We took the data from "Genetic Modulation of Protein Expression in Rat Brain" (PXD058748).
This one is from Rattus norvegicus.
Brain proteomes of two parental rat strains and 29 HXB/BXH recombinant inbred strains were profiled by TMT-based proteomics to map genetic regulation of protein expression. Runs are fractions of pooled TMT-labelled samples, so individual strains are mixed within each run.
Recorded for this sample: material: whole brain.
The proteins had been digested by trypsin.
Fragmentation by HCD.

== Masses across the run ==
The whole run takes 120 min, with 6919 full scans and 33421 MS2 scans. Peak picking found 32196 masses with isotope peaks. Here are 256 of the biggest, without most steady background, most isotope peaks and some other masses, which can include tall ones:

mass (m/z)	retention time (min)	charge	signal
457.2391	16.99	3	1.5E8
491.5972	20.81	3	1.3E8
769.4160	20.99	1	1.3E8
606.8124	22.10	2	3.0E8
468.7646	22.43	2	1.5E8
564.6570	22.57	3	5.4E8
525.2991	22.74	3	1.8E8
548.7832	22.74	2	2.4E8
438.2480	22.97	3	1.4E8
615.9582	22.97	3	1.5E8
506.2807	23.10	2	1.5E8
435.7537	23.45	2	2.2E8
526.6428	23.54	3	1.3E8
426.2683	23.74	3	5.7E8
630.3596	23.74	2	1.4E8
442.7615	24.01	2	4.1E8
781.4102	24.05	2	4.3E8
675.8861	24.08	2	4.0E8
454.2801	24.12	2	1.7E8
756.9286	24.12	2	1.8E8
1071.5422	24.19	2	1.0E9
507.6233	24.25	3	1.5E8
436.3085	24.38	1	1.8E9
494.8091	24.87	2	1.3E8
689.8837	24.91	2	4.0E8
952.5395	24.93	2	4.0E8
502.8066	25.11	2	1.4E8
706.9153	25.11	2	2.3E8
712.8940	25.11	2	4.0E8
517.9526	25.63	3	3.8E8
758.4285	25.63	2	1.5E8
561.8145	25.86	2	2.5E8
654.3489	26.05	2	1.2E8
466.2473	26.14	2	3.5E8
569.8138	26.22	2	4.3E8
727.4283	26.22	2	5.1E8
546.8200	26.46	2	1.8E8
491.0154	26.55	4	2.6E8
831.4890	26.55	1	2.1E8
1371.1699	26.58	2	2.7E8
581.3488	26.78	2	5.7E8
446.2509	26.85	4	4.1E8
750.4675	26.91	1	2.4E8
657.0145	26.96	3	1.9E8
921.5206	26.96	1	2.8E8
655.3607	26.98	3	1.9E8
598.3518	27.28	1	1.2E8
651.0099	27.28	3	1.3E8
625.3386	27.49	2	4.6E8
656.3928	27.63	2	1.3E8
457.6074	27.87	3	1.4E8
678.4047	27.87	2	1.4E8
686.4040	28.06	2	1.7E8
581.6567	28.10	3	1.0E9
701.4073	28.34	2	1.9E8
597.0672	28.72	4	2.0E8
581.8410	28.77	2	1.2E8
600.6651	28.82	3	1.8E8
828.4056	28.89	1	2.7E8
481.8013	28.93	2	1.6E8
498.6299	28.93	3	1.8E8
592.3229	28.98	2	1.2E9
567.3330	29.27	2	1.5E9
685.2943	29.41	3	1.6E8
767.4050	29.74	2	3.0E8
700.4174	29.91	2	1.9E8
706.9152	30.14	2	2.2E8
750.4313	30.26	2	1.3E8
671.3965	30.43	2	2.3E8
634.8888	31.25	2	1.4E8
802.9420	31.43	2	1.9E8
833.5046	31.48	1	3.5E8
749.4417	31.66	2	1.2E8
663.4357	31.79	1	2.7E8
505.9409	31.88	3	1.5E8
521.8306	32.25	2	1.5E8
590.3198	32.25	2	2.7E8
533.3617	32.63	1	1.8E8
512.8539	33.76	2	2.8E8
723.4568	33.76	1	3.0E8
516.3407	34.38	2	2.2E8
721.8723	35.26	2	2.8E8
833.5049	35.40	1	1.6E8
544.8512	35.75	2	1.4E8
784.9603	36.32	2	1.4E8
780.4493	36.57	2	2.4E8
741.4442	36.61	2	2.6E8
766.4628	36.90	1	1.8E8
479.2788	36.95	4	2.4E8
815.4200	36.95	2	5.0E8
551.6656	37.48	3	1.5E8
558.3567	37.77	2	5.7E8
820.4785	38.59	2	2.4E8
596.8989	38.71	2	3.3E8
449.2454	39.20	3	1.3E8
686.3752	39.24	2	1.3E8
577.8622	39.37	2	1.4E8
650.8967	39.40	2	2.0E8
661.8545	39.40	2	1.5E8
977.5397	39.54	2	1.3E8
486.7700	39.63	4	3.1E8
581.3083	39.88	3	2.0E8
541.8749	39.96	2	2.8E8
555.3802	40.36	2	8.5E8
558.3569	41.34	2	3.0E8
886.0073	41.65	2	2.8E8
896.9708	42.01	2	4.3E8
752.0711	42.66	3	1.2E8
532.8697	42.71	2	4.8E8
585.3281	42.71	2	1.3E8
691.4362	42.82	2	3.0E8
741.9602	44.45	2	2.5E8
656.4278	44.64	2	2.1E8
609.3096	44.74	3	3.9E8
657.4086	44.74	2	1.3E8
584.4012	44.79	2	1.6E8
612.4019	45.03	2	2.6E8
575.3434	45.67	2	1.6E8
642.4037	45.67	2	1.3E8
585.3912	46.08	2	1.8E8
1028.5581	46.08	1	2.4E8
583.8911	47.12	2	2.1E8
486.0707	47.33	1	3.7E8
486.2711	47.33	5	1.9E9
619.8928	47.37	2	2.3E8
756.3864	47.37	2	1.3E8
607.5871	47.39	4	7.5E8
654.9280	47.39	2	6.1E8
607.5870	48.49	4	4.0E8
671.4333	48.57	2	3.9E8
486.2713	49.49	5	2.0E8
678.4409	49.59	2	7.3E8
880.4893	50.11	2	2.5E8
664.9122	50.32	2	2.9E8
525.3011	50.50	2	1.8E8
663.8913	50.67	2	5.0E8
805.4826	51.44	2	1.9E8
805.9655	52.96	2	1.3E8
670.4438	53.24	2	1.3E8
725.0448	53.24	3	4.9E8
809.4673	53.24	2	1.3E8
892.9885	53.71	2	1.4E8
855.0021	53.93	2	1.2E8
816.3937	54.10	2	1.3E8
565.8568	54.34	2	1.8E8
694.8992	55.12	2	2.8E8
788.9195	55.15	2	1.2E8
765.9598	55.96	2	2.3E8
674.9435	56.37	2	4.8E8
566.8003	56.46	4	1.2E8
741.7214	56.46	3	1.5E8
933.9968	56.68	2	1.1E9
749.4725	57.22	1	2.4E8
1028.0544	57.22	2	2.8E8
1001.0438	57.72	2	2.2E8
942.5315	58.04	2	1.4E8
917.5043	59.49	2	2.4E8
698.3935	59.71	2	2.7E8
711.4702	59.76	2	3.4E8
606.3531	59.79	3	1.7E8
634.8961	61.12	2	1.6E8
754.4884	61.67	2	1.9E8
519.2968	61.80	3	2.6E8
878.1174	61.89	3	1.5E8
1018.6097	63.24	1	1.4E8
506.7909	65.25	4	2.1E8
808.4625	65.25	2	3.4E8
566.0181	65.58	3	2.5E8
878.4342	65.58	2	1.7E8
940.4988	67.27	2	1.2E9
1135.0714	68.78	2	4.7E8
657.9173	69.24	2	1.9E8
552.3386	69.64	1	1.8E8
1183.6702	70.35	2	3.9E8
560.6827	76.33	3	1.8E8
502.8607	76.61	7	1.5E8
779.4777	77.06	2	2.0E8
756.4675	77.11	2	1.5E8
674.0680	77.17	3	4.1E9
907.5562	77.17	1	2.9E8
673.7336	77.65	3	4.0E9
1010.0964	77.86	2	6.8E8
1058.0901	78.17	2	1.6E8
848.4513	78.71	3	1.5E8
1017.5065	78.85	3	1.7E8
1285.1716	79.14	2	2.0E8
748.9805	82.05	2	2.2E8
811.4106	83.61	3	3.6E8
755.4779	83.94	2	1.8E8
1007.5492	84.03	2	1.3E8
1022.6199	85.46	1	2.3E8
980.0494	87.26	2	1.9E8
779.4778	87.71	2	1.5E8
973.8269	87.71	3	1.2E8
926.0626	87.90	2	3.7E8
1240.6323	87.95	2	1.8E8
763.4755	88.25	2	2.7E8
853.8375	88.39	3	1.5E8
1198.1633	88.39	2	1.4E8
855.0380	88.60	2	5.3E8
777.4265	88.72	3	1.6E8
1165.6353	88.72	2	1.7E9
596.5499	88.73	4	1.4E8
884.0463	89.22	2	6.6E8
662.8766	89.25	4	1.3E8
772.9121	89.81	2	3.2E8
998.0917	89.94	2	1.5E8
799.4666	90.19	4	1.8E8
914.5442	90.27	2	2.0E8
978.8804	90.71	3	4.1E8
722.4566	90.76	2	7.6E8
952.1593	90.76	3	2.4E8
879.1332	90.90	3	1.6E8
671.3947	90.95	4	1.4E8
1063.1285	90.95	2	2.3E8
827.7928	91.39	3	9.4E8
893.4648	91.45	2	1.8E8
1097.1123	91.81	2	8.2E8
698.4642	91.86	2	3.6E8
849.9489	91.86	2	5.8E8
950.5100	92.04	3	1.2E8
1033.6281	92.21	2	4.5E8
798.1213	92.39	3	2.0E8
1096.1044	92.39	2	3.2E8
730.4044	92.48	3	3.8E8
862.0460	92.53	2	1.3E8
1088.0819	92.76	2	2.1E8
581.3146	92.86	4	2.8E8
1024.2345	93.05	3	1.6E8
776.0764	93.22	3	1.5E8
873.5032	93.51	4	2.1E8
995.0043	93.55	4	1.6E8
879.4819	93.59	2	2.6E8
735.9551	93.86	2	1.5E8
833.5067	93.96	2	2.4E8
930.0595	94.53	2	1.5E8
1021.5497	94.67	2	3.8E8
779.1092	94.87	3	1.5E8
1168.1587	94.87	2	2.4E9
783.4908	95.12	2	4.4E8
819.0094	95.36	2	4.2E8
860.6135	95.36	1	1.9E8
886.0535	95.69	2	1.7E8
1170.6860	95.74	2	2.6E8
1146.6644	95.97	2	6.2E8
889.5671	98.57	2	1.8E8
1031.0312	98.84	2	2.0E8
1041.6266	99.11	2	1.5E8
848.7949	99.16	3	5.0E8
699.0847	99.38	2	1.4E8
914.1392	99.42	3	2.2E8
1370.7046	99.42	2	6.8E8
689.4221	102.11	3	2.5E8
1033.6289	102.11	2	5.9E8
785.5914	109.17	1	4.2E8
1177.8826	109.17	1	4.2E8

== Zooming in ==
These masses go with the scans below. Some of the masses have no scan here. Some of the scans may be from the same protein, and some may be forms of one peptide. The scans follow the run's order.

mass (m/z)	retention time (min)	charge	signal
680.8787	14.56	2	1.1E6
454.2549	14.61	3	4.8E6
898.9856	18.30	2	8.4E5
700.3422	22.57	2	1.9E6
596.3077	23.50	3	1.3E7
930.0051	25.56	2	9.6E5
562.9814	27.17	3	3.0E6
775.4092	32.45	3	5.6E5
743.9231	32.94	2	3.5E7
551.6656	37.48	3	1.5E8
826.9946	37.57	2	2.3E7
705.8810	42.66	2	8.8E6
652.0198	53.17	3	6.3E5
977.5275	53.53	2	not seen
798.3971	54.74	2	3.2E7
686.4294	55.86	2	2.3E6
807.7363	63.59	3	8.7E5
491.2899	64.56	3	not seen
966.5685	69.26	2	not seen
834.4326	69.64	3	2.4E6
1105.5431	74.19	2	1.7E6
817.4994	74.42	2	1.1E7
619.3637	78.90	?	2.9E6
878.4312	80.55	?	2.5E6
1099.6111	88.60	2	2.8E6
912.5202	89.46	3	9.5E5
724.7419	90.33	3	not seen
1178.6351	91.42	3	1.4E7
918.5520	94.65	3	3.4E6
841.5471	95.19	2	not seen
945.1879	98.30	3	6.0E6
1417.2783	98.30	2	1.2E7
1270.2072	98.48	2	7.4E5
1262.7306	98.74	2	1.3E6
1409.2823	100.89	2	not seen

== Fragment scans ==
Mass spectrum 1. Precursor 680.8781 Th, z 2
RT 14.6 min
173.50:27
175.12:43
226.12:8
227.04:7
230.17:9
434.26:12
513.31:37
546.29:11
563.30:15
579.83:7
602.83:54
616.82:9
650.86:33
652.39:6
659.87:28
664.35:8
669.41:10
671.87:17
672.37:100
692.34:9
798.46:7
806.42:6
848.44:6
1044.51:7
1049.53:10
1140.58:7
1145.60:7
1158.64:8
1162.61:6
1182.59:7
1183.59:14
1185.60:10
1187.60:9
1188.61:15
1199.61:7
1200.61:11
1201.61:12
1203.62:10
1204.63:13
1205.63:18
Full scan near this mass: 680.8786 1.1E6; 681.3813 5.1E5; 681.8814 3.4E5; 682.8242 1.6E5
Peak labels: {"y1 +R": 175.12, "y4 +PQI": 513.31, "y5 +R": 669.41, "y6 +E": 798.46, "b1 +[TMTpro]-E": 434.26, "b2 +E": 563.30, "b3 +E": 692.34, "b4 +R": 848.44, "y5-NH3": 652.39, "a3": 664.35, "precursor-H2O^2+": 671.87, "precursor-NH3^2+": 672.37, "internal PQ": 226.12}
Interpretation: [TMTpro]-EEERPQIR, probability 0.99

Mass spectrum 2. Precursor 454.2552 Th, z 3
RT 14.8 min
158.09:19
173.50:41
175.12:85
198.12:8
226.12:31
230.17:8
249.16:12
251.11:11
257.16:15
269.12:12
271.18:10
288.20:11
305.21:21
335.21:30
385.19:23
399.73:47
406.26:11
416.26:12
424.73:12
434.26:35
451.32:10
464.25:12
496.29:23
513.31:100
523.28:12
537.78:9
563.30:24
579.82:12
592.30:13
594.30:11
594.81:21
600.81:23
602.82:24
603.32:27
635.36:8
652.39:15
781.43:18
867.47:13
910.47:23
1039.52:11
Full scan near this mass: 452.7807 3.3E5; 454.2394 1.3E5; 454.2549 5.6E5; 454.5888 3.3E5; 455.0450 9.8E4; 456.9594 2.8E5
Same neutral mass as scan 1, in a different charge state and at about the same time. Recurring here: scan 1's b1, b2, y1 and y4.
Peak labels: {"y1 +R": 175.12, "y2 +I": 288.20, "y3 +Q": 416.26, "y4 +P": 513.31, "y4^2+": 257.16, "y5^2+ +R": 335.21, "y6^2+ +E": 399.73, "y7^2+ +E": 464.25, "b1 +[TMTpro]-E": 434.26, "b2 +E": 563.30, "b4^2+ +ER": 424.73, "y1-NH3": 158.09, "y2-NH3": 271.18, "y4-NH3": 496.29, "y5-NH3": 652.39, "y6-NH3": 781.43, "y7-NH3": 910.47, "a1": 406.26, "internal PQ-CO": 198.12, "internal PQ": 226.12, "whole tag": 305.21}
Interpretation: [TMTpro]-EEERPQIR, probability 0.99

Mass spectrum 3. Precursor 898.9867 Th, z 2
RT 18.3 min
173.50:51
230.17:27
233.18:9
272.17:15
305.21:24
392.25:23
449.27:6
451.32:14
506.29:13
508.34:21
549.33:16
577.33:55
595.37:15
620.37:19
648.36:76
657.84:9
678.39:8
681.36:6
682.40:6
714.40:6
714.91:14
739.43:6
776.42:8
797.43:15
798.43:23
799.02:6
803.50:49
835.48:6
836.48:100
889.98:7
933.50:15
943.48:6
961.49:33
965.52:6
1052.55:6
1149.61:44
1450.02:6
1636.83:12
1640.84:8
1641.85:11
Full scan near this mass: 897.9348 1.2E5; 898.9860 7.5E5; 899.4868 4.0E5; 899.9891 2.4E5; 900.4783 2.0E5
Peak labels: {"y1 +K[TMTpro]": 451.32, "y2 +G": 508.34, "y3 +S": 595.37, "y4 +S": 682.40, "y5 +G": 739.43, "y6 +P": 836.48, "y7 +E": 965.52, "y8 +S": 1052.55, "y9 +P": 1149.61, "b1 +[TMTpro]-S": 392.25, "b2 +G": 449.27, "b3 +G": 506.29, "b4 +A": 577.33, "b5 +A": 648.36, "b8 +PSE": 961.49, "b8-H2O": 943.48, "a4": 549.33, "a5": 620.37, "a8": 933.50, "precursor-H2O^2+": 889.98, "whole tag": 305.21}
Interpretation: [TMTpro]-SGGAAPSEPGSSGK[TMTpro], probability 0.99

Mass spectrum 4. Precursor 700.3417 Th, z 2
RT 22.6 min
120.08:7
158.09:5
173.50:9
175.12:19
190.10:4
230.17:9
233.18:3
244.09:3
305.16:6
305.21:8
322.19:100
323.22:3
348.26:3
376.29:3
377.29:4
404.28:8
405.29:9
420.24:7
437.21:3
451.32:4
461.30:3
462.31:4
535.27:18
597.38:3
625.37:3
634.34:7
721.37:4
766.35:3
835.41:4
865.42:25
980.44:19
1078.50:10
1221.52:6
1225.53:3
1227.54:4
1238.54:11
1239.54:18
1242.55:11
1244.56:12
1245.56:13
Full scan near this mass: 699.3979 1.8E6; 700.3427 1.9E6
Peak labels: {"y1 +R": 175.12, "y2 +F": 322.19, "y3 +D": 437.21, "y6 +SNQ": 766.35, "y7 +V": 865.42, "y8 +D": 980.44, "b1 +[TMTpro]-D": 420.24, "b2 +D": 535.27, "b3 +V": 634.34, "b4 +S": 721.37, "b5 +N": 835.41, "b7 +QD": 1078.50, "y1-NH3": 158.09, "y2-NH3": 305.16, "internal QD": 244.09, "Imm-F": 120.08, "whole tag": 305.21}
Interpretation: [TMTpro]-DDVSNQDFR, probability 0.99

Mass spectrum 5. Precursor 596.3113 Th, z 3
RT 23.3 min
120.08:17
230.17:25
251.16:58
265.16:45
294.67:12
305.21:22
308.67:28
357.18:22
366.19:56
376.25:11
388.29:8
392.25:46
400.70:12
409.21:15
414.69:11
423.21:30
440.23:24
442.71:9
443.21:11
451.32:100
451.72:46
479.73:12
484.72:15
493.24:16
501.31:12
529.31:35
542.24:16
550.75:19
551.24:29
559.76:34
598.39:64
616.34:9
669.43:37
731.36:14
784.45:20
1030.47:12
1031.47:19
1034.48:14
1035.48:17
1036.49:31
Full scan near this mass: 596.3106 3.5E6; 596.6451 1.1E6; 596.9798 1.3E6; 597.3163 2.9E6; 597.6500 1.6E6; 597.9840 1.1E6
Peak labels: {"y1 +K[TMTpro]": 451.32, "y2 +F": 598.39, "y3 +A": 669.43, "y4 +D": 784.45, "b1 +[TMTpro]-S": 392.25, "b2 +H": 529.31, "b2^2+": 265.16, "b3 +S": 616.34, "b3^2+": 308.67, "b4 +D": 731.36, "b4^2+": 366.19, "b5^2+ +N": 423.21, "b6^2+ +G": 451.72, "b8^2+ +TD": 559.76, "b4-H2O^2+": 357.18, "b5-NH3^2+": 414.69, "b6-H2O^2+": 442.71, "b6-NH3^2+": 443.21, "b7-H2O^2+": 493.24, "b8-H2O^2+": 550.75, "b8-NH3^2+": 551.24, "a2": 501.31, "Imm-F": 120.08, "whole tag": 305.21}
Interpretation: [TMTpro]-SHSDNGTDAFK[TMTpro], probability 0.99

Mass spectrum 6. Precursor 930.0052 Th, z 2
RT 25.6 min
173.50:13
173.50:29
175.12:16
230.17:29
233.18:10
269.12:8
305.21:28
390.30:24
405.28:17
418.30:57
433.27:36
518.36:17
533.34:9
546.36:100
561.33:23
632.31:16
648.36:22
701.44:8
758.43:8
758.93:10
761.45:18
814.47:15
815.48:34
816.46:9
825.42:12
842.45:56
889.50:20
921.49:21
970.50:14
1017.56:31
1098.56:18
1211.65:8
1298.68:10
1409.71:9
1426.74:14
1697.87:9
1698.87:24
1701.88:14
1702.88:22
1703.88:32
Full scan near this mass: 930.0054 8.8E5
Peak labels: {"y1 +R": 175.12, "y5": 632.31, "y7 +PL": 842.45, "y8 +Q": 970.50, "y9 +Q": 1098.56, "y10 +L": 1211.65, "y11 +S": 1298.68, "y12 +Q": 1426.74, "b1 +[TMTpro]-Q": 433.27, "b2 +Q": 561.33, "b3 +S": 648.36, "b4 +L": 761.45, "b5 +Q": 889.50, "b6 +Q": 1017.56, "y7-NH3": 825.42, "y12-NH3": 1409.71, "a1": 405.28, "a2": 533.34, "precursor-NH3^2+": 921.49, "whole tag": 305.21}
Interpretation: [TMTpro]-QQSLQQPLSQNQR, probability 0.99

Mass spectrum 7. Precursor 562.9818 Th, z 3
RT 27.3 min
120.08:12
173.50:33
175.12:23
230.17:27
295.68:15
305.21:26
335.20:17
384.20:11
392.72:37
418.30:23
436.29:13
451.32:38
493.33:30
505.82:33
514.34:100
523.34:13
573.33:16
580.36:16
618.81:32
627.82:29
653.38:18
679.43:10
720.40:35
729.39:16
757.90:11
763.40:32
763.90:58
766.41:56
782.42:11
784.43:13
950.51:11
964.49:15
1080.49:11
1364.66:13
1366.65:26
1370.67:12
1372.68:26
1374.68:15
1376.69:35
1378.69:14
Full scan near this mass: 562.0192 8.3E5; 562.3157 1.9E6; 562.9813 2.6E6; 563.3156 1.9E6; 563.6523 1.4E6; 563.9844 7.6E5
Peak labels: {"y1 +K[TMTpro]": 451.32, "y3 +SD": 653.38, "y4 +E": 782.42, "y6 +PA": 950.51, "b2^2+ +[TMTpro]-ER": 295.68, "b8^2+": 618.81, "b2-NH3": 573.33, "b3-NH3": 720.40, "Imm-F": 120.08, "whole tag": 305.21}
Interpretation: [TMTpro]-ERFPAESDK[TMTpro], probability 0.99

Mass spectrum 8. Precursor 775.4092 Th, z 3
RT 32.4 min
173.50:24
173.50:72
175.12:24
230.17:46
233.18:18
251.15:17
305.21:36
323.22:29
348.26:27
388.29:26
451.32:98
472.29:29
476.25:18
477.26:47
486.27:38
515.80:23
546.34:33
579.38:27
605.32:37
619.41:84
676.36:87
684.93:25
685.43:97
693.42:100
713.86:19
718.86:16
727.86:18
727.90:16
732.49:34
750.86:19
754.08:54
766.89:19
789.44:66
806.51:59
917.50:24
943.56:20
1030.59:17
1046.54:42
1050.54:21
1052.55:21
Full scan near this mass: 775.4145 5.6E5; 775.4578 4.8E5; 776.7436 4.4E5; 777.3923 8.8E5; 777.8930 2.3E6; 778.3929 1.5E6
Peak labels: {"y1 +K[TMTpro]": 451.32, "y2 +Q": 579.38, "y3 +N": 693.42, "y4 +I": 806.51, "y5 +H": 943.56, "y5^2+": 472.29, "y6 +S": 1030.59, "y6^2+": 515.80, "b2 +[TMTpro]-GD": 477.26, "b4 +GA": 605.32, "b5 +A": 676.36, "b6 +L": 789.44, "b7 +Q": 917.50, "b8 +E": 1046.54, "b12-H2O^2+": 750.86, "precursor-CH4SO^3+": 754.08, "internal HI": 251.15, "whole tag": 305.21}
Interpretation: [TMTpro]-GDGAALQEM[Oxidation]TSHINQK[TMTpro], probability 0.99

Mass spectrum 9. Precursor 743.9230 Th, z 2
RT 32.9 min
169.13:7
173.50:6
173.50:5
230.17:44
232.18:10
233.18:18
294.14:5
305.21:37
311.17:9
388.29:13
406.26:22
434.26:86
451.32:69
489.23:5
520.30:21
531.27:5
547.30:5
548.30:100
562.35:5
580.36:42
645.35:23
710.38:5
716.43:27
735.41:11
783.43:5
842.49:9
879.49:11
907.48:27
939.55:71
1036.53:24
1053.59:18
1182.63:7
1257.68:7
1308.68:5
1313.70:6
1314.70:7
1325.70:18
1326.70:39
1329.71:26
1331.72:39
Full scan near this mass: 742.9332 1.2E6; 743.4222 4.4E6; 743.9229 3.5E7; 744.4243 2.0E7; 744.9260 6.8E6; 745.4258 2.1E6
Peak labels: {"y1 +K[TMTpro]": 451.32, "y2 +E": 580.36, "y4 +VY": 842.49, "y5 +P": 939.55, "y6 +N": 1053.59, "b1 +[TMTpro]-E": 434.26, "b2 +N": 548.30, "b3 +P": 645.35, "b5 +VY": 907.48, "b6 +E": 1036.53, "y2-H2O": 562.35, "b2-NH3": 531.27, "a1": 406.26, "a2": 520.30, "a5": 879.49, "precursor-NH3^2+": 735.41, "internal NPV": 311.17, "internal PVYE": 489.23, "whole tag": 305.21}
Interpretation: [TMTpro]-ENPVYEK[TMTpro], probability 0.65

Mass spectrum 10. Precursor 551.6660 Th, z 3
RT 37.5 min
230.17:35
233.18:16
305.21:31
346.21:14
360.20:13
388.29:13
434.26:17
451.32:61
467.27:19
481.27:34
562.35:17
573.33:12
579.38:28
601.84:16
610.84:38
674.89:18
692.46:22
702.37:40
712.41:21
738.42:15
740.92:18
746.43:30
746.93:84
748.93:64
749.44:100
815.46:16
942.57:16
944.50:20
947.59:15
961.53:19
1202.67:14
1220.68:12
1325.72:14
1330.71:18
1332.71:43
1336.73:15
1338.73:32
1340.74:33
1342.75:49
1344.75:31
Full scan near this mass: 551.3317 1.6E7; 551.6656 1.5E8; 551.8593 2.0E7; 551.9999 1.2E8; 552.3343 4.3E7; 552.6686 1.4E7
Peak labels: {"y1 +K[TMTpro]": 451.32, "y2 +Q": 579.38, "y3 +L": 692.46, "b1 +[TMTpro]-E": 434.26, "b3^2+ +RE": 360.20, "b5 +LE": 961.53, "b5^2+": 481.27, "b7 +LQ": 1202.67, "b7^2+": 601.84, "b2-NH3": 573.33, "b3-NH3": 702.37, "b4-NH3": 815.46, "b5-NH3": 944.50, "whole tag": 305.21}
Interpretation: [TMTpro]-ERELELQK[TMTpro], probability 0.99

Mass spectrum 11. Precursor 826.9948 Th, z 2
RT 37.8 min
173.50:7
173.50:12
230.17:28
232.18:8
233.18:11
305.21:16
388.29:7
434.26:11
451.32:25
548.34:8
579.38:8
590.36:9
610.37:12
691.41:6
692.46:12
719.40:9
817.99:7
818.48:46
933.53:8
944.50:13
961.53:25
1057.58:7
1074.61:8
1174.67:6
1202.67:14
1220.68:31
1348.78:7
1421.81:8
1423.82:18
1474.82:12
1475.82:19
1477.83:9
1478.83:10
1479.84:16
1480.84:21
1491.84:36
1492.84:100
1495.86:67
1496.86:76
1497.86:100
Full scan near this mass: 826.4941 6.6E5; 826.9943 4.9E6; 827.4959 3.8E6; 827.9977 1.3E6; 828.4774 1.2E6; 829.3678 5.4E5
The same neutral mass as scan 10, in a different charge state and at about the same time. The peaks in common include scan 10's b1, b5, b7, y1, y2 and y3.
Peak labels: {"y1 +K[TMTpro]": 451.32, "y2 +Q": 579.38, "y3 +L": 692.46, "y7^2+": 610.37, "b1 +[TMTpro]-E": 434.26, "b2 +R": 590.36, "b3 +E": 719.40, "b5 +LE": 961.53, "b6 +L": 1074.61, "b7 +Q": 1202.67, "b5-NH3": 944.50, "b6-NH3": 1057.58, "a3": 691.41, "a5": 933.53, "a7": 1174.67, "precursor-H2O^2+": 817.99, "precursor-NH3^2+": 818.48, "whole tag": 305.21}
Interpretation: [TMTpro]-ERELELQK[TMTpro], probability 0.99

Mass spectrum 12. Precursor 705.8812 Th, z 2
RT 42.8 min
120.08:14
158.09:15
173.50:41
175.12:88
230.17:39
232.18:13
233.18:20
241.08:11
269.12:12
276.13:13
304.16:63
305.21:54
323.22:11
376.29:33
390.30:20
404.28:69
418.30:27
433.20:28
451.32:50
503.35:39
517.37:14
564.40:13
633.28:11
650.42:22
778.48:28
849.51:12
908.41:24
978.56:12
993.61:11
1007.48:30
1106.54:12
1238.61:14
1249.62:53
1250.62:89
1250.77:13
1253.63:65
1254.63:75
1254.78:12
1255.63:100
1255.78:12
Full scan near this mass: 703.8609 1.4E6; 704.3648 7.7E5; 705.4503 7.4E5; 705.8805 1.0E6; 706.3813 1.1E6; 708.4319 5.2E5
Peak labels: {"y1 +R": 175.12, "y2 +E": 304.16, "y3 +E": 433.20, "y5 +AE": 633.28, "y7 +FQ": 908.41, "y8 +V": 1007.48, "b1 +[TMTpro]-V": 404.28, "b2 +V": 503.35, "b3 +F": 650.42, "b4 +Q": 778.48, "b5 +A": 849.51, "b6 +E": 978.56, "y1-NH3": 158.09, "a1": 376.29, "Imm-F": 120.08, "whole tag": 305.21}
Interpretation: [TMTpro]-VVFQAEEER, probability 0.99

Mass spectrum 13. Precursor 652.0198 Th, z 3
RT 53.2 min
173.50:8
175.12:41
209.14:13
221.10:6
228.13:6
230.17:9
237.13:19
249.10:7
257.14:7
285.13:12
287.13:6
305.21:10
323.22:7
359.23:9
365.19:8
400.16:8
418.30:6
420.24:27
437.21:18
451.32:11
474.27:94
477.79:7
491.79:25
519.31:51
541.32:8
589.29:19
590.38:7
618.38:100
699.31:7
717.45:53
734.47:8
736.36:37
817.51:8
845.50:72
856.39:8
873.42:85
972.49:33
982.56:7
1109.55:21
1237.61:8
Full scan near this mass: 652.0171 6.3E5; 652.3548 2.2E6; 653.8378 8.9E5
Peak labels: {"y1 +R": 175.12, "y4 +GLE": 474.27, "y5 +D": 589.29, "y6 +F": 736.36, "y7 +H": 873.42, "y7^2+": 437.21, "y8 +V": 972.49, "y9 +H": 1109.55, "y10 +Q": 1237.61, "b1 +[TMTpro]-D": 420.24, "b2 +V": 519.31, "b3 +V": 618.38, "b4 +V": 717.45, "b5 +Q": 845.50, "b6 +H": 982.56, "b6^2+": 491.79, "b7^2+ +V": 541.32, "y2-NH3": 287.13, "y7-NH3": 856.39, "a3": 590.38, "a5": 817.51, "internal HV-CO": 209.14, "internal VQ": 228.13, "internal HV": 237.13, "internal HF-CO": 257.14, "internal HF": 285.13, "internal VQH": 365.19, "internal HFD": 400.16, "whole tag": 305.21}
Interpretation: [TMTpro]-DVVVQHVHFDGLER, probability 0.99

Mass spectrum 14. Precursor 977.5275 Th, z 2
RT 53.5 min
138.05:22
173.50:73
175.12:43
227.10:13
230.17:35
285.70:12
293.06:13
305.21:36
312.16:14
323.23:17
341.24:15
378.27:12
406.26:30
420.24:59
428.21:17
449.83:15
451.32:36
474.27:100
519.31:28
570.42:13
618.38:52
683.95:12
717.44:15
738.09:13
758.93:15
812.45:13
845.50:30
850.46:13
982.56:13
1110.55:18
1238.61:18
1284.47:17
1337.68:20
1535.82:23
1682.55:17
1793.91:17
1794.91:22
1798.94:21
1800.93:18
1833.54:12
Same neutral mass as scan 13, in a different charge state and at about the same time. Recurring here: scan 13's b1, b2, b3, b4, b5, b6, y1 and y4.
Peak labels: {"y1 +R": 175.12, "y4 +GLE": 474.27, "b1 +[TMTpro]-D": 420.24, "b2 +V": 519.31, "b3 +V": 618.38, "b4 +V": 717.44, "b5 +Q": 845.50, "b6 +H": 982.56, "y7-H2O^2+": 428.21, "whole tag": 305.21}
Interpretation: [TMTpro]-DVVVQHVHFDGLER, probability 0.99

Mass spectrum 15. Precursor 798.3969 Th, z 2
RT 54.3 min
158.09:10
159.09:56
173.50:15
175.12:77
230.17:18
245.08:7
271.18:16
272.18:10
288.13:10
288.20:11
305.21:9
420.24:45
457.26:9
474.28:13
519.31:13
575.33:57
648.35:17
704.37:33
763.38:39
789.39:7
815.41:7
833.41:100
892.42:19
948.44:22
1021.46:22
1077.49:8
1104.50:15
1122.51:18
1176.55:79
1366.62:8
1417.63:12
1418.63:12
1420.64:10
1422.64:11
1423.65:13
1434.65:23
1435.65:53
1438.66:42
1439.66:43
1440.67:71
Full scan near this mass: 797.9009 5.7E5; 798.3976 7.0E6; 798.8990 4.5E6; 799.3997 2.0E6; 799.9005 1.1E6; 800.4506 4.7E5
Peak labels: {"y1 +R": 175.12, "y2 +I": 288.20, "y3 +W": 474.28, "y4 +T": 575.33, "y5 +E": 704.37, "y6 +E": 833.41, "y7 +D": 948.44, "y8 +E": 1077.49, "y9 +V": 1176.55, "b1 +[TMTpro]-D": 420.24, "b2 +V": 519.31, "b3 +E": 648.35, "b4 +D": 763.38, "b5 +E": 892.42, "b6 +E": 1021.46, "b7 +T": 1122.51, "y1-NH3": 158.09, "y2-NH3": 271.18, "y3-NH3": 457.26, "y6-H2O": 815.41, "b7-H2O": 1104.50, "precursor-H2O^2+": 789.39, "internal ED": 245.08, "internal TW": 288.13, "Imm-W": 159.09, "whole tag": 305.21}
Interpretation: [TMTpro]-DVEDEETWIR, probability 0.99

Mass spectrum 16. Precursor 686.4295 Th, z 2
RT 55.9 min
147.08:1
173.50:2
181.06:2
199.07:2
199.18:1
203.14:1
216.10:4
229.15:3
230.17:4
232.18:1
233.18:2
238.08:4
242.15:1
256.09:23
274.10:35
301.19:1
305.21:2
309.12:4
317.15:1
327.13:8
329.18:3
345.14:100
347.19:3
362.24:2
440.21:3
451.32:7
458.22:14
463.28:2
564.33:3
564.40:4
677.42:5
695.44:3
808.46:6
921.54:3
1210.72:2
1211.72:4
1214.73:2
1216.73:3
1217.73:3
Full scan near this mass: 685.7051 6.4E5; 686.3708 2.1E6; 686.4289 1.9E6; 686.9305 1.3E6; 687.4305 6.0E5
Peak labels: {"y1 +K[TMTpro]": 451.32, "y2 +I": 564.40, "y3 +M": 695.44, "b1 +[TMTpro]-G": 362.24, "b2 +T": 463.28, "b3 +T": 564.33, "b4 +L": 677.42, "b5 +M": 808.46, "b6 +I": 921.54, "whole tag": 305.21}
Interpretation: [TMTpro]-GTTLMIK[TMTpro], probability 0.90

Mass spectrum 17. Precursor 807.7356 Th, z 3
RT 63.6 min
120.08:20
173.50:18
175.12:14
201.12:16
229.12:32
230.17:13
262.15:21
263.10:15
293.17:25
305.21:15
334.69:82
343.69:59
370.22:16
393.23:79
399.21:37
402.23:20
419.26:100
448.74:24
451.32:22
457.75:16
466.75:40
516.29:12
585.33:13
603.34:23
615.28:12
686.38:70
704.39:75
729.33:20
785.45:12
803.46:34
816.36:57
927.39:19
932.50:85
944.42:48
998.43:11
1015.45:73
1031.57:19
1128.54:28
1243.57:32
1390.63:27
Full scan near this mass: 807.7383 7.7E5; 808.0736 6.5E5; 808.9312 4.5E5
Peak labels: {"y1 +R": 175.12, "y2 +S": 262.15, "y3 +H": 399.21, "y5 +SE": 615.28, "y6 +N": 729.33, "y7 +S": 816.36, "y8 +Q": 944.42, "y9 +A": 1015.45, "y10 +L": 1128.54, "y11 +D": 1243.57, "y12 +F": 1390.63, "b1 +[TMTpro]-N": 419.26, "b3 +PS": 603.34, "b4 +T": 704.39, "b5 +V": 803.46, "b6 +E": 932.50, "b7 +V": 1031.57, "y8-NH3": 927.39, "y9-NH3": 998.43, "b3-H2O": 585.33, "b4-H2O": 686.38, "b5-H2O": 785.45, "internal TV": 201.12, "internal VE": 229.12, "internal FD": 263.10, "Imm-F": 120.08, "whole tag": 305.21}
Interpretation: [TMTpro]-NPSTVEVFDLAQSNSEHSR, probability 0.99

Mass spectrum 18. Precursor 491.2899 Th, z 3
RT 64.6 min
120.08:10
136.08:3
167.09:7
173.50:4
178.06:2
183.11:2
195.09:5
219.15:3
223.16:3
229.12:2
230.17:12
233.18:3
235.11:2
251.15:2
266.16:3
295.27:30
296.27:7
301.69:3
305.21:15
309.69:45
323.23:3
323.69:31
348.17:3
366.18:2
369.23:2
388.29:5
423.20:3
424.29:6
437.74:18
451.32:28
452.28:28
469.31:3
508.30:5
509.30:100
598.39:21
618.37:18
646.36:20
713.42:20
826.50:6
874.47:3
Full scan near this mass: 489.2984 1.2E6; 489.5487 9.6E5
Peak labels: {"y1 +K[TMTpro]": 451.32, "y2 +F": 598.39, "y3 +D": 713.42, "y4 +L": 826.50, "b1 +[TMTpro]-F": 452.28, "b2 +G": 509.30, "b3 +H": 646.36, "b3^2+": 323.69, "b5 +LD": 874.47, "b5^2+": 437.74, "a1": 424.29, "a3": 618.37, "internal GH-CO": 167.09, "internal GH": 195.09, "internal HL-CO": 223.16, "internal LD": 229.12, "internal HL": 251.15, "internal HLD": 366.18, "internal GHLD": 423.20, "Imm-F": 120.08, "whole tag": 305.21}
Interpretation: [TMTpro]-FGHLDFK[TMTpro], probability 0.99

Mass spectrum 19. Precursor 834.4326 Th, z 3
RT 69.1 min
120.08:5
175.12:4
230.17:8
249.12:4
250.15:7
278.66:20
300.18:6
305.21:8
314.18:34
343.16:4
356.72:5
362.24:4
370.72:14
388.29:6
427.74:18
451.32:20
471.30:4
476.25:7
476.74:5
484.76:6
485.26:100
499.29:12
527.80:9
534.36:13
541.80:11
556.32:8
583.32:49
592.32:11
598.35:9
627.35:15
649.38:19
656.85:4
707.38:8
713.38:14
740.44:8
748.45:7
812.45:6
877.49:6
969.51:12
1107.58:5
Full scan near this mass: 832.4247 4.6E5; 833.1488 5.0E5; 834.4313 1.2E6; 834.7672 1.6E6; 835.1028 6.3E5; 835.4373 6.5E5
Peak labels: {"y1 +K[TMTpro]": 451.32, "y2 +M[Oxidation]": 598.35, "y3 +D": 713.38, "y4 +V": 812.45, "b1 +[TMTpro]-G": 362.24, "b2 +H": 499.29, "b2^2+": 250.15, "b3 +G": 556.32, "b3^2+": 278.66, "b4 +A": 627.35, "b4^2+": 314.18, "b5 +L": 740.44, "b5^2+": 370.72, "b6^2+ +N": 427.74, "b7 +D": 969.51, "b7^2+": 485.26, "b8^2+ +L": 541.80, "b9^2+ +T": 592.32, "y2-CH4SO": 534.36, "y3-CH4SO": 649.38, "y4-CH4SO": 748.45, "y5-CH4SO": 877.49, "y7-CH4SO": 1107.58, "b7-H2O^2+": 476.25, "b7-NH3^2+": 476.74, "b9-H2O^2+": 583.32, "b10-H2O^2+": 656.85, "b11-H2O^2+": 707.38, "a2": 471.30, "internal TF": 249.12, "internal LND": 343.16, "Imm-F": 120.08, "whole tag": 305.21}
Interpretation: [TMTpro]-GHGALNDLTFTEEVDM[Oxidation]K[TMTpro], probability 0.99

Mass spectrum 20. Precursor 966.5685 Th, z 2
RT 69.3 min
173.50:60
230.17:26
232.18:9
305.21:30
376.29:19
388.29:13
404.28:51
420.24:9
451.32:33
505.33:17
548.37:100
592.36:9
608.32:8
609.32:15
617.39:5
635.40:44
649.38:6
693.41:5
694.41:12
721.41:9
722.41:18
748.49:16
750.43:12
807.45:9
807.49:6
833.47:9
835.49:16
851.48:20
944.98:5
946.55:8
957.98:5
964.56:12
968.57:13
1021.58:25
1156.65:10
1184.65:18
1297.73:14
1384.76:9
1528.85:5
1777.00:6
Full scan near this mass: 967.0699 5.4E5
Peak labels: {"y1 +K[TMTpro]": 451.32, "y2 +P": 548.37, "y3 +S": 635.40, "y4 +L": 748.49, "y6 +GY": 968.57, "y12": 1528.85, "b1 +[TMTpro]-V": 404.28, "b2 +T": 505.33, "b3 +S": 592.36, "b4 +G": 649.38, "b5 +T": 750.43, "b6 +T": 851.48, "b7 +L": 964.56, "b8 +G": 1021.58, "b9 +Y": 1184.65, "b10 +L": 1297.73, "b11 +S": 1384.76, "y3-H2O": 617.39, "b6-H2O": 833.47, "b7-H2O": 946.55, "a1": 376.29, "a9": 1156.65, "whole tag": 305.21}
Interpretation: [TMTpro]-VTSGTTLGYLSPK[TMTpro], probability 0.99

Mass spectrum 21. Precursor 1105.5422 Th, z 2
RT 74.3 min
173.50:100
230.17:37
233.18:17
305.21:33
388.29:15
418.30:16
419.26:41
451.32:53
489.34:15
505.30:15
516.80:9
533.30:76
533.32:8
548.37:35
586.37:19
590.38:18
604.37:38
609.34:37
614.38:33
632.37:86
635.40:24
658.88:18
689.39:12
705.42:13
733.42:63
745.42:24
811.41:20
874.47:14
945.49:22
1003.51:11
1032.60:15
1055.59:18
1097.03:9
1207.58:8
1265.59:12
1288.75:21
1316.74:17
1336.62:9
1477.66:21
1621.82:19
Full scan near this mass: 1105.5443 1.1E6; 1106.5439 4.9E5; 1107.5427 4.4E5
Peak labels: {"y1 +K[TMTpro]": 451.32, "y2 +Y": 614.38, "y3 +M": 745.42, "y4 +E": 874.47, "y5 +E": 1003.51, "y7 +MM": 1265.59, "y9 +PD": 1477.66, "b1 +[TMTpro]-N": 419.26, "b2 +N": 533.30, "b3 +V": 632.37, "b4 +T": 733.42, "b6 +PD": 945.49, "b8 +MM": 1207.58, "b9 +E": 1336.62, "a2": 505.30, "a3": 604.37, "a4": 705.42, "precursor-NH3^2+": 1097.03, "whole tag": 305.21}
Interpretation: [TMTpro]-NNVTPDMMEEMYK[TMTpro], probability 0.99

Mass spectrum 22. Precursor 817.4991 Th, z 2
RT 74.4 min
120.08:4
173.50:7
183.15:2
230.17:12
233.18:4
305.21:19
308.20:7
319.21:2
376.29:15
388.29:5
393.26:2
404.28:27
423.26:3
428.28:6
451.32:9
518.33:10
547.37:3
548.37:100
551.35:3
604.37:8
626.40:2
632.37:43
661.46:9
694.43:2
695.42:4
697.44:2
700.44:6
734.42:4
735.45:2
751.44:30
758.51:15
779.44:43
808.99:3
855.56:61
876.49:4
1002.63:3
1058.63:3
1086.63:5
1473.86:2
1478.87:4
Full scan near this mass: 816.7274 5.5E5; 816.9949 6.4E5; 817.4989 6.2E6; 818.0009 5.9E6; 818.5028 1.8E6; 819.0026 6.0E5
Peak labels: {"y1 +K[TMTpro]": 451.32, "y2 +P": 548.37, "y3 +L": 661.46, "y4 +P": 758.51, "y5 +P": 855.56, "y5^2+": 428.28, "y6 +F": 1002.63, "b1 +[TMTpro]-V": 404.28, "b2 +N": 518.33, "b3 +N": 632.37, "b4 +F": 779.44, "b5 +P": 876.49, "b7 +PL": 1086.63, "a1": 376.29, "a3": 604.37, "a4": 751.44, "a7": 1058.63, "precursor-NH3^2+": 808.99, "internal PPL": 308.20, "Imm-F": 120.08, "whole tag": 305.21}
Interpretation: [TMTpro]-VNNFPPLPK[TMTpro], probability 0.99

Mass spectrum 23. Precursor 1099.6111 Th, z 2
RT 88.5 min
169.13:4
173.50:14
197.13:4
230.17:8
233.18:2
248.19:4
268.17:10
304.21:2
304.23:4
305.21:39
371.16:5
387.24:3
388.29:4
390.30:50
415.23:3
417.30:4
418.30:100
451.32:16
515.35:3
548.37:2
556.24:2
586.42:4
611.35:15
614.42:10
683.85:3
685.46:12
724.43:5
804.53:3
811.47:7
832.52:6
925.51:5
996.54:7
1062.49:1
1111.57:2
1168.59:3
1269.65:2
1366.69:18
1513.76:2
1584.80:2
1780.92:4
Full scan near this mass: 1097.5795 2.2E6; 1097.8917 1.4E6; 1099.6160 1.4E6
Peak labels: {"y1 +K[TMTpro]": 451.32, "y2 +C[Carbamidomethyl]": 611.35, "y3 +L": 724.43, "y4 +S": 811.47, "y5 +N": 925.51, "y6 +A": 996.54, "y7 +D": 1111.57, "y8 +G": 1168.59, "y9 +T": 1269.65, "y10 +P": 1366.69, "y10^2+": 683.85, "y11 +F": 1513.76, "y12 +A": 1584.80, "y14 +PV": 1780.92, "b1 +[TMTpro]-I": 418.30, "b2 +P": 515.35, "b3 +V": 614.42, "b4 +A": 685.46, "b5 +F": 832.52, "a1": 390.30, "a3": 586.42, "a5": 804.53, "internal PV-CO": 169.13, "internal PV": 197.13, "internal PVA": 268.17, "internal PTGD": 371.16, "internal PVAF": 415.23, "internal PTGDAN": 556.24, "whole tag": 305.21}
Interpretation: [TMTpro]-IPVAFPTGDANSLC[Carbamidomethyl]K[TMTpro], probability 0.99

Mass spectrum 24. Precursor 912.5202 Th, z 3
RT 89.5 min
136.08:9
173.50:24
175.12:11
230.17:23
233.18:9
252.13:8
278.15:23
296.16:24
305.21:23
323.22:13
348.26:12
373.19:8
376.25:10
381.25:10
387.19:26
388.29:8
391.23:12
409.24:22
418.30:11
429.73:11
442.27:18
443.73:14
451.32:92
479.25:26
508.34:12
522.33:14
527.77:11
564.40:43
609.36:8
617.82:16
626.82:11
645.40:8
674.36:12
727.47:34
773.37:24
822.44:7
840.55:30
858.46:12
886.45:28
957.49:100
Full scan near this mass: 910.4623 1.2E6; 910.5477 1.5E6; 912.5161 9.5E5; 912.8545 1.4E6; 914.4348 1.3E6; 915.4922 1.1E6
Peak labels: {"y1 +K[TMTpro]": 451.32, "y2 +I": 564.40, "y3 +Y": 727.47, "y4 +L": 840.55, "b1 +[TMTpro]-H": 442.27, "b4 +C[Carbamidomethyl]GN": 773.37, "b4^2+": 387.19, "b5 +I": 886.45, "b5^2+": 443.73, "b6 +A": 957.49, "b6^2+": 479.25, "b7^2+ +P": 527.77, "b9^2+ +PT": 626.82, "b9-H2O^2+": 617.82, "b10-H2O^2+": 674.36, "a5": 858.46, "internal PPT-H2O": 278.15, "internal PPT": 296.16, "internal PPTI": 409.24, "internal PPTII": 522.33, "internal PPTIIS": 609.36, "Imm-Y": 136.08, "whole tag": 305.21}
Interpretation: [TMTpro]-HC[Carbamidomethyl]GNIAPPTIISSGSVLYIK[TMTpro], probability 0.99

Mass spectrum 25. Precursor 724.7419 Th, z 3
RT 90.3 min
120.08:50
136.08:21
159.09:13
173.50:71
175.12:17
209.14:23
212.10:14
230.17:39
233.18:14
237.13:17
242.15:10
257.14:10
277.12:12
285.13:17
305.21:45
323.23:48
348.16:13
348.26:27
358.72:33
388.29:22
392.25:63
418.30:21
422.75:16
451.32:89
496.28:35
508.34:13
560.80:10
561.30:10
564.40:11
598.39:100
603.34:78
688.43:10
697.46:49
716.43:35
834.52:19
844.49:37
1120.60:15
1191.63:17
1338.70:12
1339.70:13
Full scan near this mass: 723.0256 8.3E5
Peak labels: {"y1 +K[TMTpro]": 451.32, "y2 +F": 598.39, "y3 +V": 697.46, "y4 +H": 834.52, "b1 +[TMTpro]-S": 392.25, "b3 +PN": 603.34, "b4 +I": 716.43, "b5 +Q": 844.49, "b7 +FE": 1120.60, "b8 +A": 1191.63, "b9 +F": 1338.70, "a4": 688.43, "internal HV-CO": 209.14, "internal PN": 212.10, "internal HV": 237.13, "internal IQ": 242.15, "internal FH-CO": 257.14, "internal FE": 277.12, "internal FH": 285.13, "internal FEA": 348.16, "Imm-F": 120.08, "whole tag": 305.21, "b9 isotope": 1339.70}
Interpretation: [TMTpro]-SPNIQFEAFHVFK[TMTpro], probability 0.99

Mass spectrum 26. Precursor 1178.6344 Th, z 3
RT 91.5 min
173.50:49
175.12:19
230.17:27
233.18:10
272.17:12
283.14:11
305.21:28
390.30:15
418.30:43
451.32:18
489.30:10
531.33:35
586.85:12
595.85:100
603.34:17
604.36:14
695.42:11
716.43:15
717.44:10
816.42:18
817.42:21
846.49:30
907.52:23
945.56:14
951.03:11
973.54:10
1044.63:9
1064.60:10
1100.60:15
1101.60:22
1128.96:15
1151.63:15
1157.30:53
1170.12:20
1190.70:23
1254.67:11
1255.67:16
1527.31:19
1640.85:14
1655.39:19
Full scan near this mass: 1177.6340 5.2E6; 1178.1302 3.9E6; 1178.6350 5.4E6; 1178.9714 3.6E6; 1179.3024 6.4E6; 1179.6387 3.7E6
Peak labels: {"y1 +R": 175.12, "y2 +P": 272.17, "y6": 695.42, "y9^2+ +PIR": 531.33, "y10 +E": 1190.70, "y10^2+": 595.85, "y16^2+": 907.52, "y17^2+ +S": 951.03, "y19^2+ +NI": 1064.60, "b1 +[TMTpro]-I": 418.30, "b3 +GE": 604.36, "b4 +L": 717.44, "b5 +E": 846.49, "b6 +V": 945.56, "y9-NH3": 1044.63, "y10-H2O^2+": 586.85, "a1": 390.30, "precursor-CH4SO^3+": 1157.30, "internal PGQ": 283.14, "whole tag": 305.21}
Interpretation: [TMTpro]-IGELEVGQM[Oxidation]ENISPGQIIDEPIRPVNIPR, probability 0.90

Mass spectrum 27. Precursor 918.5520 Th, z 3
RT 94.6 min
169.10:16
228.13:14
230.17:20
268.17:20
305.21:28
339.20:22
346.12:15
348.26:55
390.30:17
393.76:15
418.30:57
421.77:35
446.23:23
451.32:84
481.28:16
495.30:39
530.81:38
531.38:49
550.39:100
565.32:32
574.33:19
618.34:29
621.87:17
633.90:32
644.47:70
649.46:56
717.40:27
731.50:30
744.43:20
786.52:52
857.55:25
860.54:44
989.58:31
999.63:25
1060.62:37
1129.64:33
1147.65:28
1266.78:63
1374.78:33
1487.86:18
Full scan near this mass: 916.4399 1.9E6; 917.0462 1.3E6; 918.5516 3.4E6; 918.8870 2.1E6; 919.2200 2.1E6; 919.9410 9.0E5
Peak labels: {"y1 +K[TMTpro]": 451.32, "y2 +V": 550.39, "y3 +V": 649.46, "y4 +H": 786.52, "y4^2+": 393.76, "y5 +A": 857.55, "y7 +AA": 999.63, "y10 +PAV": 1266.78, "y10^2+": 633.90, "b1 +[TMTpro]-L": 418.30, "b2 +L": 531.38, "b3 +L": 644.47, "b4 +S": 731.50, "b5 +E": 860.54, "b6 +E": 989.58, "b7 +A": 1060.62, "b8 +S": 1147.65, "b10 +LN": 1374.78, "b11 +I": 1487.86, "b8-H2O": 1129.64, "a1": 390.30, "internal PA": 169.10, "internal LN": 228.13, "internal PAV": 268.17, "internal PAVA": 339.20, "internal SEE": 346.12, "internal PAVAAA": 481.28, "whole tag": 305.21}
Interpretation: [TMTpro]-LLLSEEASLNIPAVAAAHVVK[TMTpro], probability 0.99

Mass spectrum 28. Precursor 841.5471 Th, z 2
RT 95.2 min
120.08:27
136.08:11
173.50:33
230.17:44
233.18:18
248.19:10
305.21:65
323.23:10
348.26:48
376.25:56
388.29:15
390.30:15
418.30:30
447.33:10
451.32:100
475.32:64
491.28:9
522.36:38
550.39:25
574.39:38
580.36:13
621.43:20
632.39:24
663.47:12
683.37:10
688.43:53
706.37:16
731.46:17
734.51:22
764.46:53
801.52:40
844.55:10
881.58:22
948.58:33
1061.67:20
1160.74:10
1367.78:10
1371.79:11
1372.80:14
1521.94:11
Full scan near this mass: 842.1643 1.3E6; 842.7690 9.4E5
Peak labels: {"y1 +K[TMTpro]": 451.32, "y2 +A": 522.36, "y3 +V": 621.43, "y4 +L": 734.51, "y5 +F": 881.58, "b1 +[TMTpro]-A": 376.25, "b2 +V": 475.32, "b3 +V": 574.39, "b4 +N": 688.43, "b5 +I": 801.52, "b6 +F": 948.58, "b7 +L": 1061.67, "b8 +V": 1160.74, "a1": 348.26, "a2": 447.33, "Imm-F": 120.08, "whole tag": 305.21}
Interpretation: [TMTpro]-AVVNIFLVAK[TMTpro], probability 0.99

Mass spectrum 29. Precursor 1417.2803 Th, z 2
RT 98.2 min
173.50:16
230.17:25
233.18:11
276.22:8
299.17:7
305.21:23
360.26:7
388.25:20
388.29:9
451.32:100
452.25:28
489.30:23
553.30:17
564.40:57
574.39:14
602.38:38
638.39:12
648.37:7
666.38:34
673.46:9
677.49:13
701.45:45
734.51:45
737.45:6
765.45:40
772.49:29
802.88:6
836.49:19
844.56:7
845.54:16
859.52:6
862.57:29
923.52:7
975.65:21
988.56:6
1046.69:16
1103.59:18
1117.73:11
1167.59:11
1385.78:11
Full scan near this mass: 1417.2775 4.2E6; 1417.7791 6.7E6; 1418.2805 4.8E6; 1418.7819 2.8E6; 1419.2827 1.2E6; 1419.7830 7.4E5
Peak labels: {"y1 +K[TMTpro]": 451.32, "y2 +L": 564.40, "y3 +L": 677.49, "y4 +G": 734.51, "y5 +Q": 862.57, "y6 +I": 975.65, "y7 +A": 1046.69, "y8 +A": 1117.73, "b1 +[TMTpro]-M[Oxidation]": 452.25, "b2 +T": 553.30, "b3 +L": 666.38, "b4 +V": 765.45, "b5 +A": 836.49, "b6 +S": 923.52, "b8 +ED": 1167.59, "y5-NH3": 845.54, "b2-CH4SO": 489.30, "b3-CH4SO": 602.38, "b3-H2O": 648.37, "b4-CH4SO": 701.45, "b5-CH4SO": 772.49, "b6-CH4SO": 859.52, "b7-CH4SO": 988.56, "b8-CH4SO": 1103.59, "a3": 638.39, "a4": 737.45, "internal IQG": 299.17, "whole tag": 305.21}
Interpretation: [TMTpro]-M[Oxidation]TLVASEDYGDTLAAIQGLLK[TMTpro], probability 0.99

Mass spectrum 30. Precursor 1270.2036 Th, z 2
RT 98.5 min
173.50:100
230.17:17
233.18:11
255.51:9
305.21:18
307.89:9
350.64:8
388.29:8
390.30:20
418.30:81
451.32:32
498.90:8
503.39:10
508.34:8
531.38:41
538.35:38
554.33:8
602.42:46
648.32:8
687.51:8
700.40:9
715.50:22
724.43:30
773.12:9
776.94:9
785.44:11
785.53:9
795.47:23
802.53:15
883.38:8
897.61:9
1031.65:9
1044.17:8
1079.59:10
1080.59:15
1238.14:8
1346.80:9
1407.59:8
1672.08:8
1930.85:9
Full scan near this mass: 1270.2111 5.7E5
Peak labels: {"y1 +K[TMTpro]": 451.32, "y2 +S": 538.35, "y3 +W": 724.43, "y4 +A": 795.47, "y6 +HF": 1079.59, "b1 +[TMTpro]-L": 418.30, "b2 +I": 531.38, "b3 +A": 602.42, "b4 +L": 715.50, "b5 +S": 802.53, "b6-H2O": 897.61, "a1": 390.30, "a2": 503.39, "a4": 687.51, "whole tag": 305.21}
Interpretation: [TMTpro]-LIALSIDSVEDHFAWSK[TMTpro], probability 0.99

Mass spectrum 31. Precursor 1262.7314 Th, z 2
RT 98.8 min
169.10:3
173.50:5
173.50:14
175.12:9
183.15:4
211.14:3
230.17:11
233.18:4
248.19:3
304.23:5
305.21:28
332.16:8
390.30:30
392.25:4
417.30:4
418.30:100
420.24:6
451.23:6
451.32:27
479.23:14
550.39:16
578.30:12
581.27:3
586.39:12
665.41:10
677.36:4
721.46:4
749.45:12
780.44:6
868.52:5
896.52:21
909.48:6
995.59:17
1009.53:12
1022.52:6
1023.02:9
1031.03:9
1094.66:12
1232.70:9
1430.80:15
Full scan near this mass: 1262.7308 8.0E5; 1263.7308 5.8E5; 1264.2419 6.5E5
Peak labels: {"y1 +K[TMTpro]": 451.32, "y2 +V": 550.39, "y3 +D": 665.41, "y4 +D": 780.44, "y5 +E": 909.48, "y8 +PLL": 1232.70, "y10 +PT": 1430.80, "b1 +[TMTpro]-L": 418.30, "b3 +PA": 586.39, "b4 +Y": 749.45, "b5 +F": 896.52, "b6 +V": 995.59, "b7 +V": 1094.66, "a1": 390.30, "a4": 721.46, "a5": 868.52, "internal PA": 169.10, "internal PL-CO": 183.15, "internal PL": 211.14, "internal PAY": 332.16, "internal PAYF": 479.23, "internal PAYFV": 578.30, "internal PAYFVV": 677.36, "whole tag": 305.21}
Interpretation: [TMTpro]-LPAYFVVPTPLLEDDVK[TMTpro], probability 0.99

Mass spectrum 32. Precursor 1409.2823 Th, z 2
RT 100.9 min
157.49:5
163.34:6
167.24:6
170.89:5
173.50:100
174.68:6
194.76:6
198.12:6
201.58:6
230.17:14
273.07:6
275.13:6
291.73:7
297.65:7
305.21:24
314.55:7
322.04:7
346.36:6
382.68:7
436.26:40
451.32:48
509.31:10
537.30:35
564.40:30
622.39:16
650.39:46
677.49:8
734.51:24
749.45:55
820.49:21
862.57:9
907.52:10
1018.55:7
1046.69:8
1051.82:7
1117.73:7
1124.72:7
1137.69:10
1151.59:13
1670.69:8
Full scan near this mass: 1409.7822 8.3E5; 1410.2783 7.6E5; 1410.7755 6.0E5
Compared with scan 29, this peptide measures about 16.00 Da lighter. Recurring here: scan 29's y1, y2, y3, y4, y5, y7 and y8. Shifted by that mass: that scan's b1 to 436.26, b2 to 537.30, b3 to 650.39, b4 to 749.45, b5 to 820.49.
Peak labels: {"y1 +K[TMTpro]": 451.32, "y2 +L": 564.40, "y3 +L": 677.49, "y4 +G": 734.51, "y5 +Q": 862.57, "y7 +AI": 1046.69, "y8 +A": 1117.73, "b1 +[TMTpro]-M": 436.26, "b2 +T": 537.30, "b3 +L": 650.39, "b4 +V": 749.45, "b5 +A": 820.49, "b6 +S": 907.52, "b8 +ED": 1151.59, "b7-H2O": 1018.55, "a2": 509.31, "a3": 622.39, "whole tag": 305.21}
Interpretation: [TMTpro]-MTLVASEDYGDTLAAIQGLLK[TMTpro], probability 0.99

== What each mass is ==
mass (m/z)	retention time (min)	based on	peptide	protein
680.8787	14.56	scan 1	[TMTpro]-EEERPQIR	a variant or close relative of Myo5a
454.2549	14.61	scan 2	[TMTpro]-EEERPQIR	a variant or close relative of Myo5a
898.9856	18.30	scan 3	[TMTpro]-SGGAAPSEPGSSGK[TMTpro]	Syt7 (or a close relative)
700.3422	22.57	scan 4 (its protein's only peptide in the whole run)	[TMTpro]-DDVSNQDFR	Pla2g4e (rests on one peptide)
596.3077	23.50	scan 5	[TMTpro]-SHSDNGTDAFK[TMTpro]	Sorbs2
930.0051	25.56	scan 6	[TMTpro]-QQSLQQPLSQNQR	Syt7 (or a close relative)
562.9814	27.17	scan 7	[TMTpro]-ERFPAESDK[TMTpro]	Calcoco1
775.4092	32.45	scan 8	[TMTpro]-GDGAALQEM[Oxidation]TSHINQK[TMTpro]	Tsr2
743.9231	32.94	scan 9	[TMTpro]-ENPVYEK[TMTpro] (uncertain)	Rpl5, if the peptide is right
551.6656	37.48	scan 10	[TMTpro]-ERELELQK[TMTpro]	Sptan1
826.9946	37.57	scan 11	[TMTpro]-ERELELQK[TMTpro]	Sptan1
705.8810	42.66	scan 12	[TMTpro]-VVFQAEEER	Myo5a
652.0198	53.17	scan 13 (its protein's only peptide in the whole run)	[TMTpro]-DVVVQHVHFDGLER	Samm50 (rests on one peptide)
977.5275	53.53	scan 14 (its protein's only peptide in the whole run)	[TMTpro]-DVVVQHVHFDGLER	Samm50 (rests on one peptide)
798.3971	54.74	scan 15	[TMTpro]-DVEDEETWIR	Sptan1
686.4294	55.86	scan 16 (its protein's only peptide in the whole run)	[TMTpro]-GTTLMIK[TMTpro]	Trappc5 (rests on one peptide)
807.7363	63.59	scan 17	[TMTpro]-NPSTVEVFDLAQSNSEHSR	Pfas
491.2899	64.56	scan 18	[TMTpro]-FGHLDFK[TMTpro]	RAS protein-specific guanine nucleotide-releasing factor 2 (A0ABK0LMJ3)
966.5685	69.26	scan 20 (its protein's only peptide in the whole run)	[TMTpro]-VTSGTTLGYLSPK[TMTpro]	Stau2 (rests on one peptide)
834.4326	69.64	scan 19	[TMTpro]-GHGALNDLTFTEEVDM[Oxidation]K[TMTpro]	Itih3
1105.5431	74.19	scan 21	[TMTpro]-NNVTPDMMEEMYK[TMTpro]	Rpl5
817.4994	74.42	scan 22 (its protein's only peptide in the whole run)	[TMTpro]-VNNFPPLPK[TMTpro]	Scamp5 (rests on one peptide)
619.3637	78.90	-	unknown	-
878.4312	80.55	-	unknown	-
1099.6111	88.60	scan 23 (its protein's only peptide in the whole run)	[TMTpro]-IPVAFPTGDANSLC[Carbamidomethyl]K[TMTpro]	Dmxl1 (rests on one peptide)
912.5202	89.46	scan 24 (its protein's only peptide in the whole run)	[TMTpro]-HC[Carbamidomethyl]GNIAPPTIISSGSVLYIK[TMTpro]	Nrp2 (rests on one peptide)
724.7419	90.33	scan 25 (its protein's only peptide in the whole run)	[TMTpro]-SPNIQFEAFHVFK[TMTpro]	Cab39l (rests on one peptide)
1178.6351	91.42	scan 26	[TMTpro]-IGELEVGQM[Oxidation]ENISPGQIIDEPIRPVNIPR	Myo5a
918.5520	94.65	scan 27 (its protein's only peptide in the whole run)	[TMTpro]-LLLSEEASLNIPAVAAAHVVK[TMTpro]	Arhgap33 (rests on one peptide)
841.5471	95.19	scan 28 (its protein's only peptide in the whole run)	[TMTpro]-AVVNIFLVAK[TMTpro]	Slc32a1 (rests on one peptide)
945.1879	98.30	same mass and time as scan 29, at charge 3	[TMTpro]-M[Oxidation]TLVASEDYGDTLAAIQGLLK[TMTpro]	Sptan1
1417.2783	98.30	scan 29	[TMTpro]-M[Oxidation]TLVASEDYGDTLAAIQGLLK[TMTpro]	Sptan1
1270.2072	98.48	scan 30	[TMTpro]-LIALSIDSVEDHFAWSK[TMTpro]	Prdx6
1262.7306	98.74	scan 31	[TMTpro]-LPAYFVVPTPLLEDDVK[TMTpro]	Mtmr12
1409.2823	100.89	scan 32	[TMTpro]-MTLVASEDYGDTLAAIQGLLK[TMTpro]	Sptan1

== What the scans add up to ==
- Scans 1, 2, 12 and 26: 3 peptides of Unconventional myosin-Va (Myo5a, Q9QYF3) or of its close relatives.
- Scans 3 and 6: 2 peptides of Isoform 2 of Synaptotagmin-7 (Syt7, Q62747-2). These scans cover residues 157-170 and 225-237 of its 687 residues. Each could also come from a close relative.
- Scans 10, 11, 15, 29 and 32: 3 peptides of Spectrin alpha chain, non-erythrocytic 1 (Sptan1, P16086). These scans cover residues 792-801, 1890-1910 and 2188-2195 of its 2472 residues.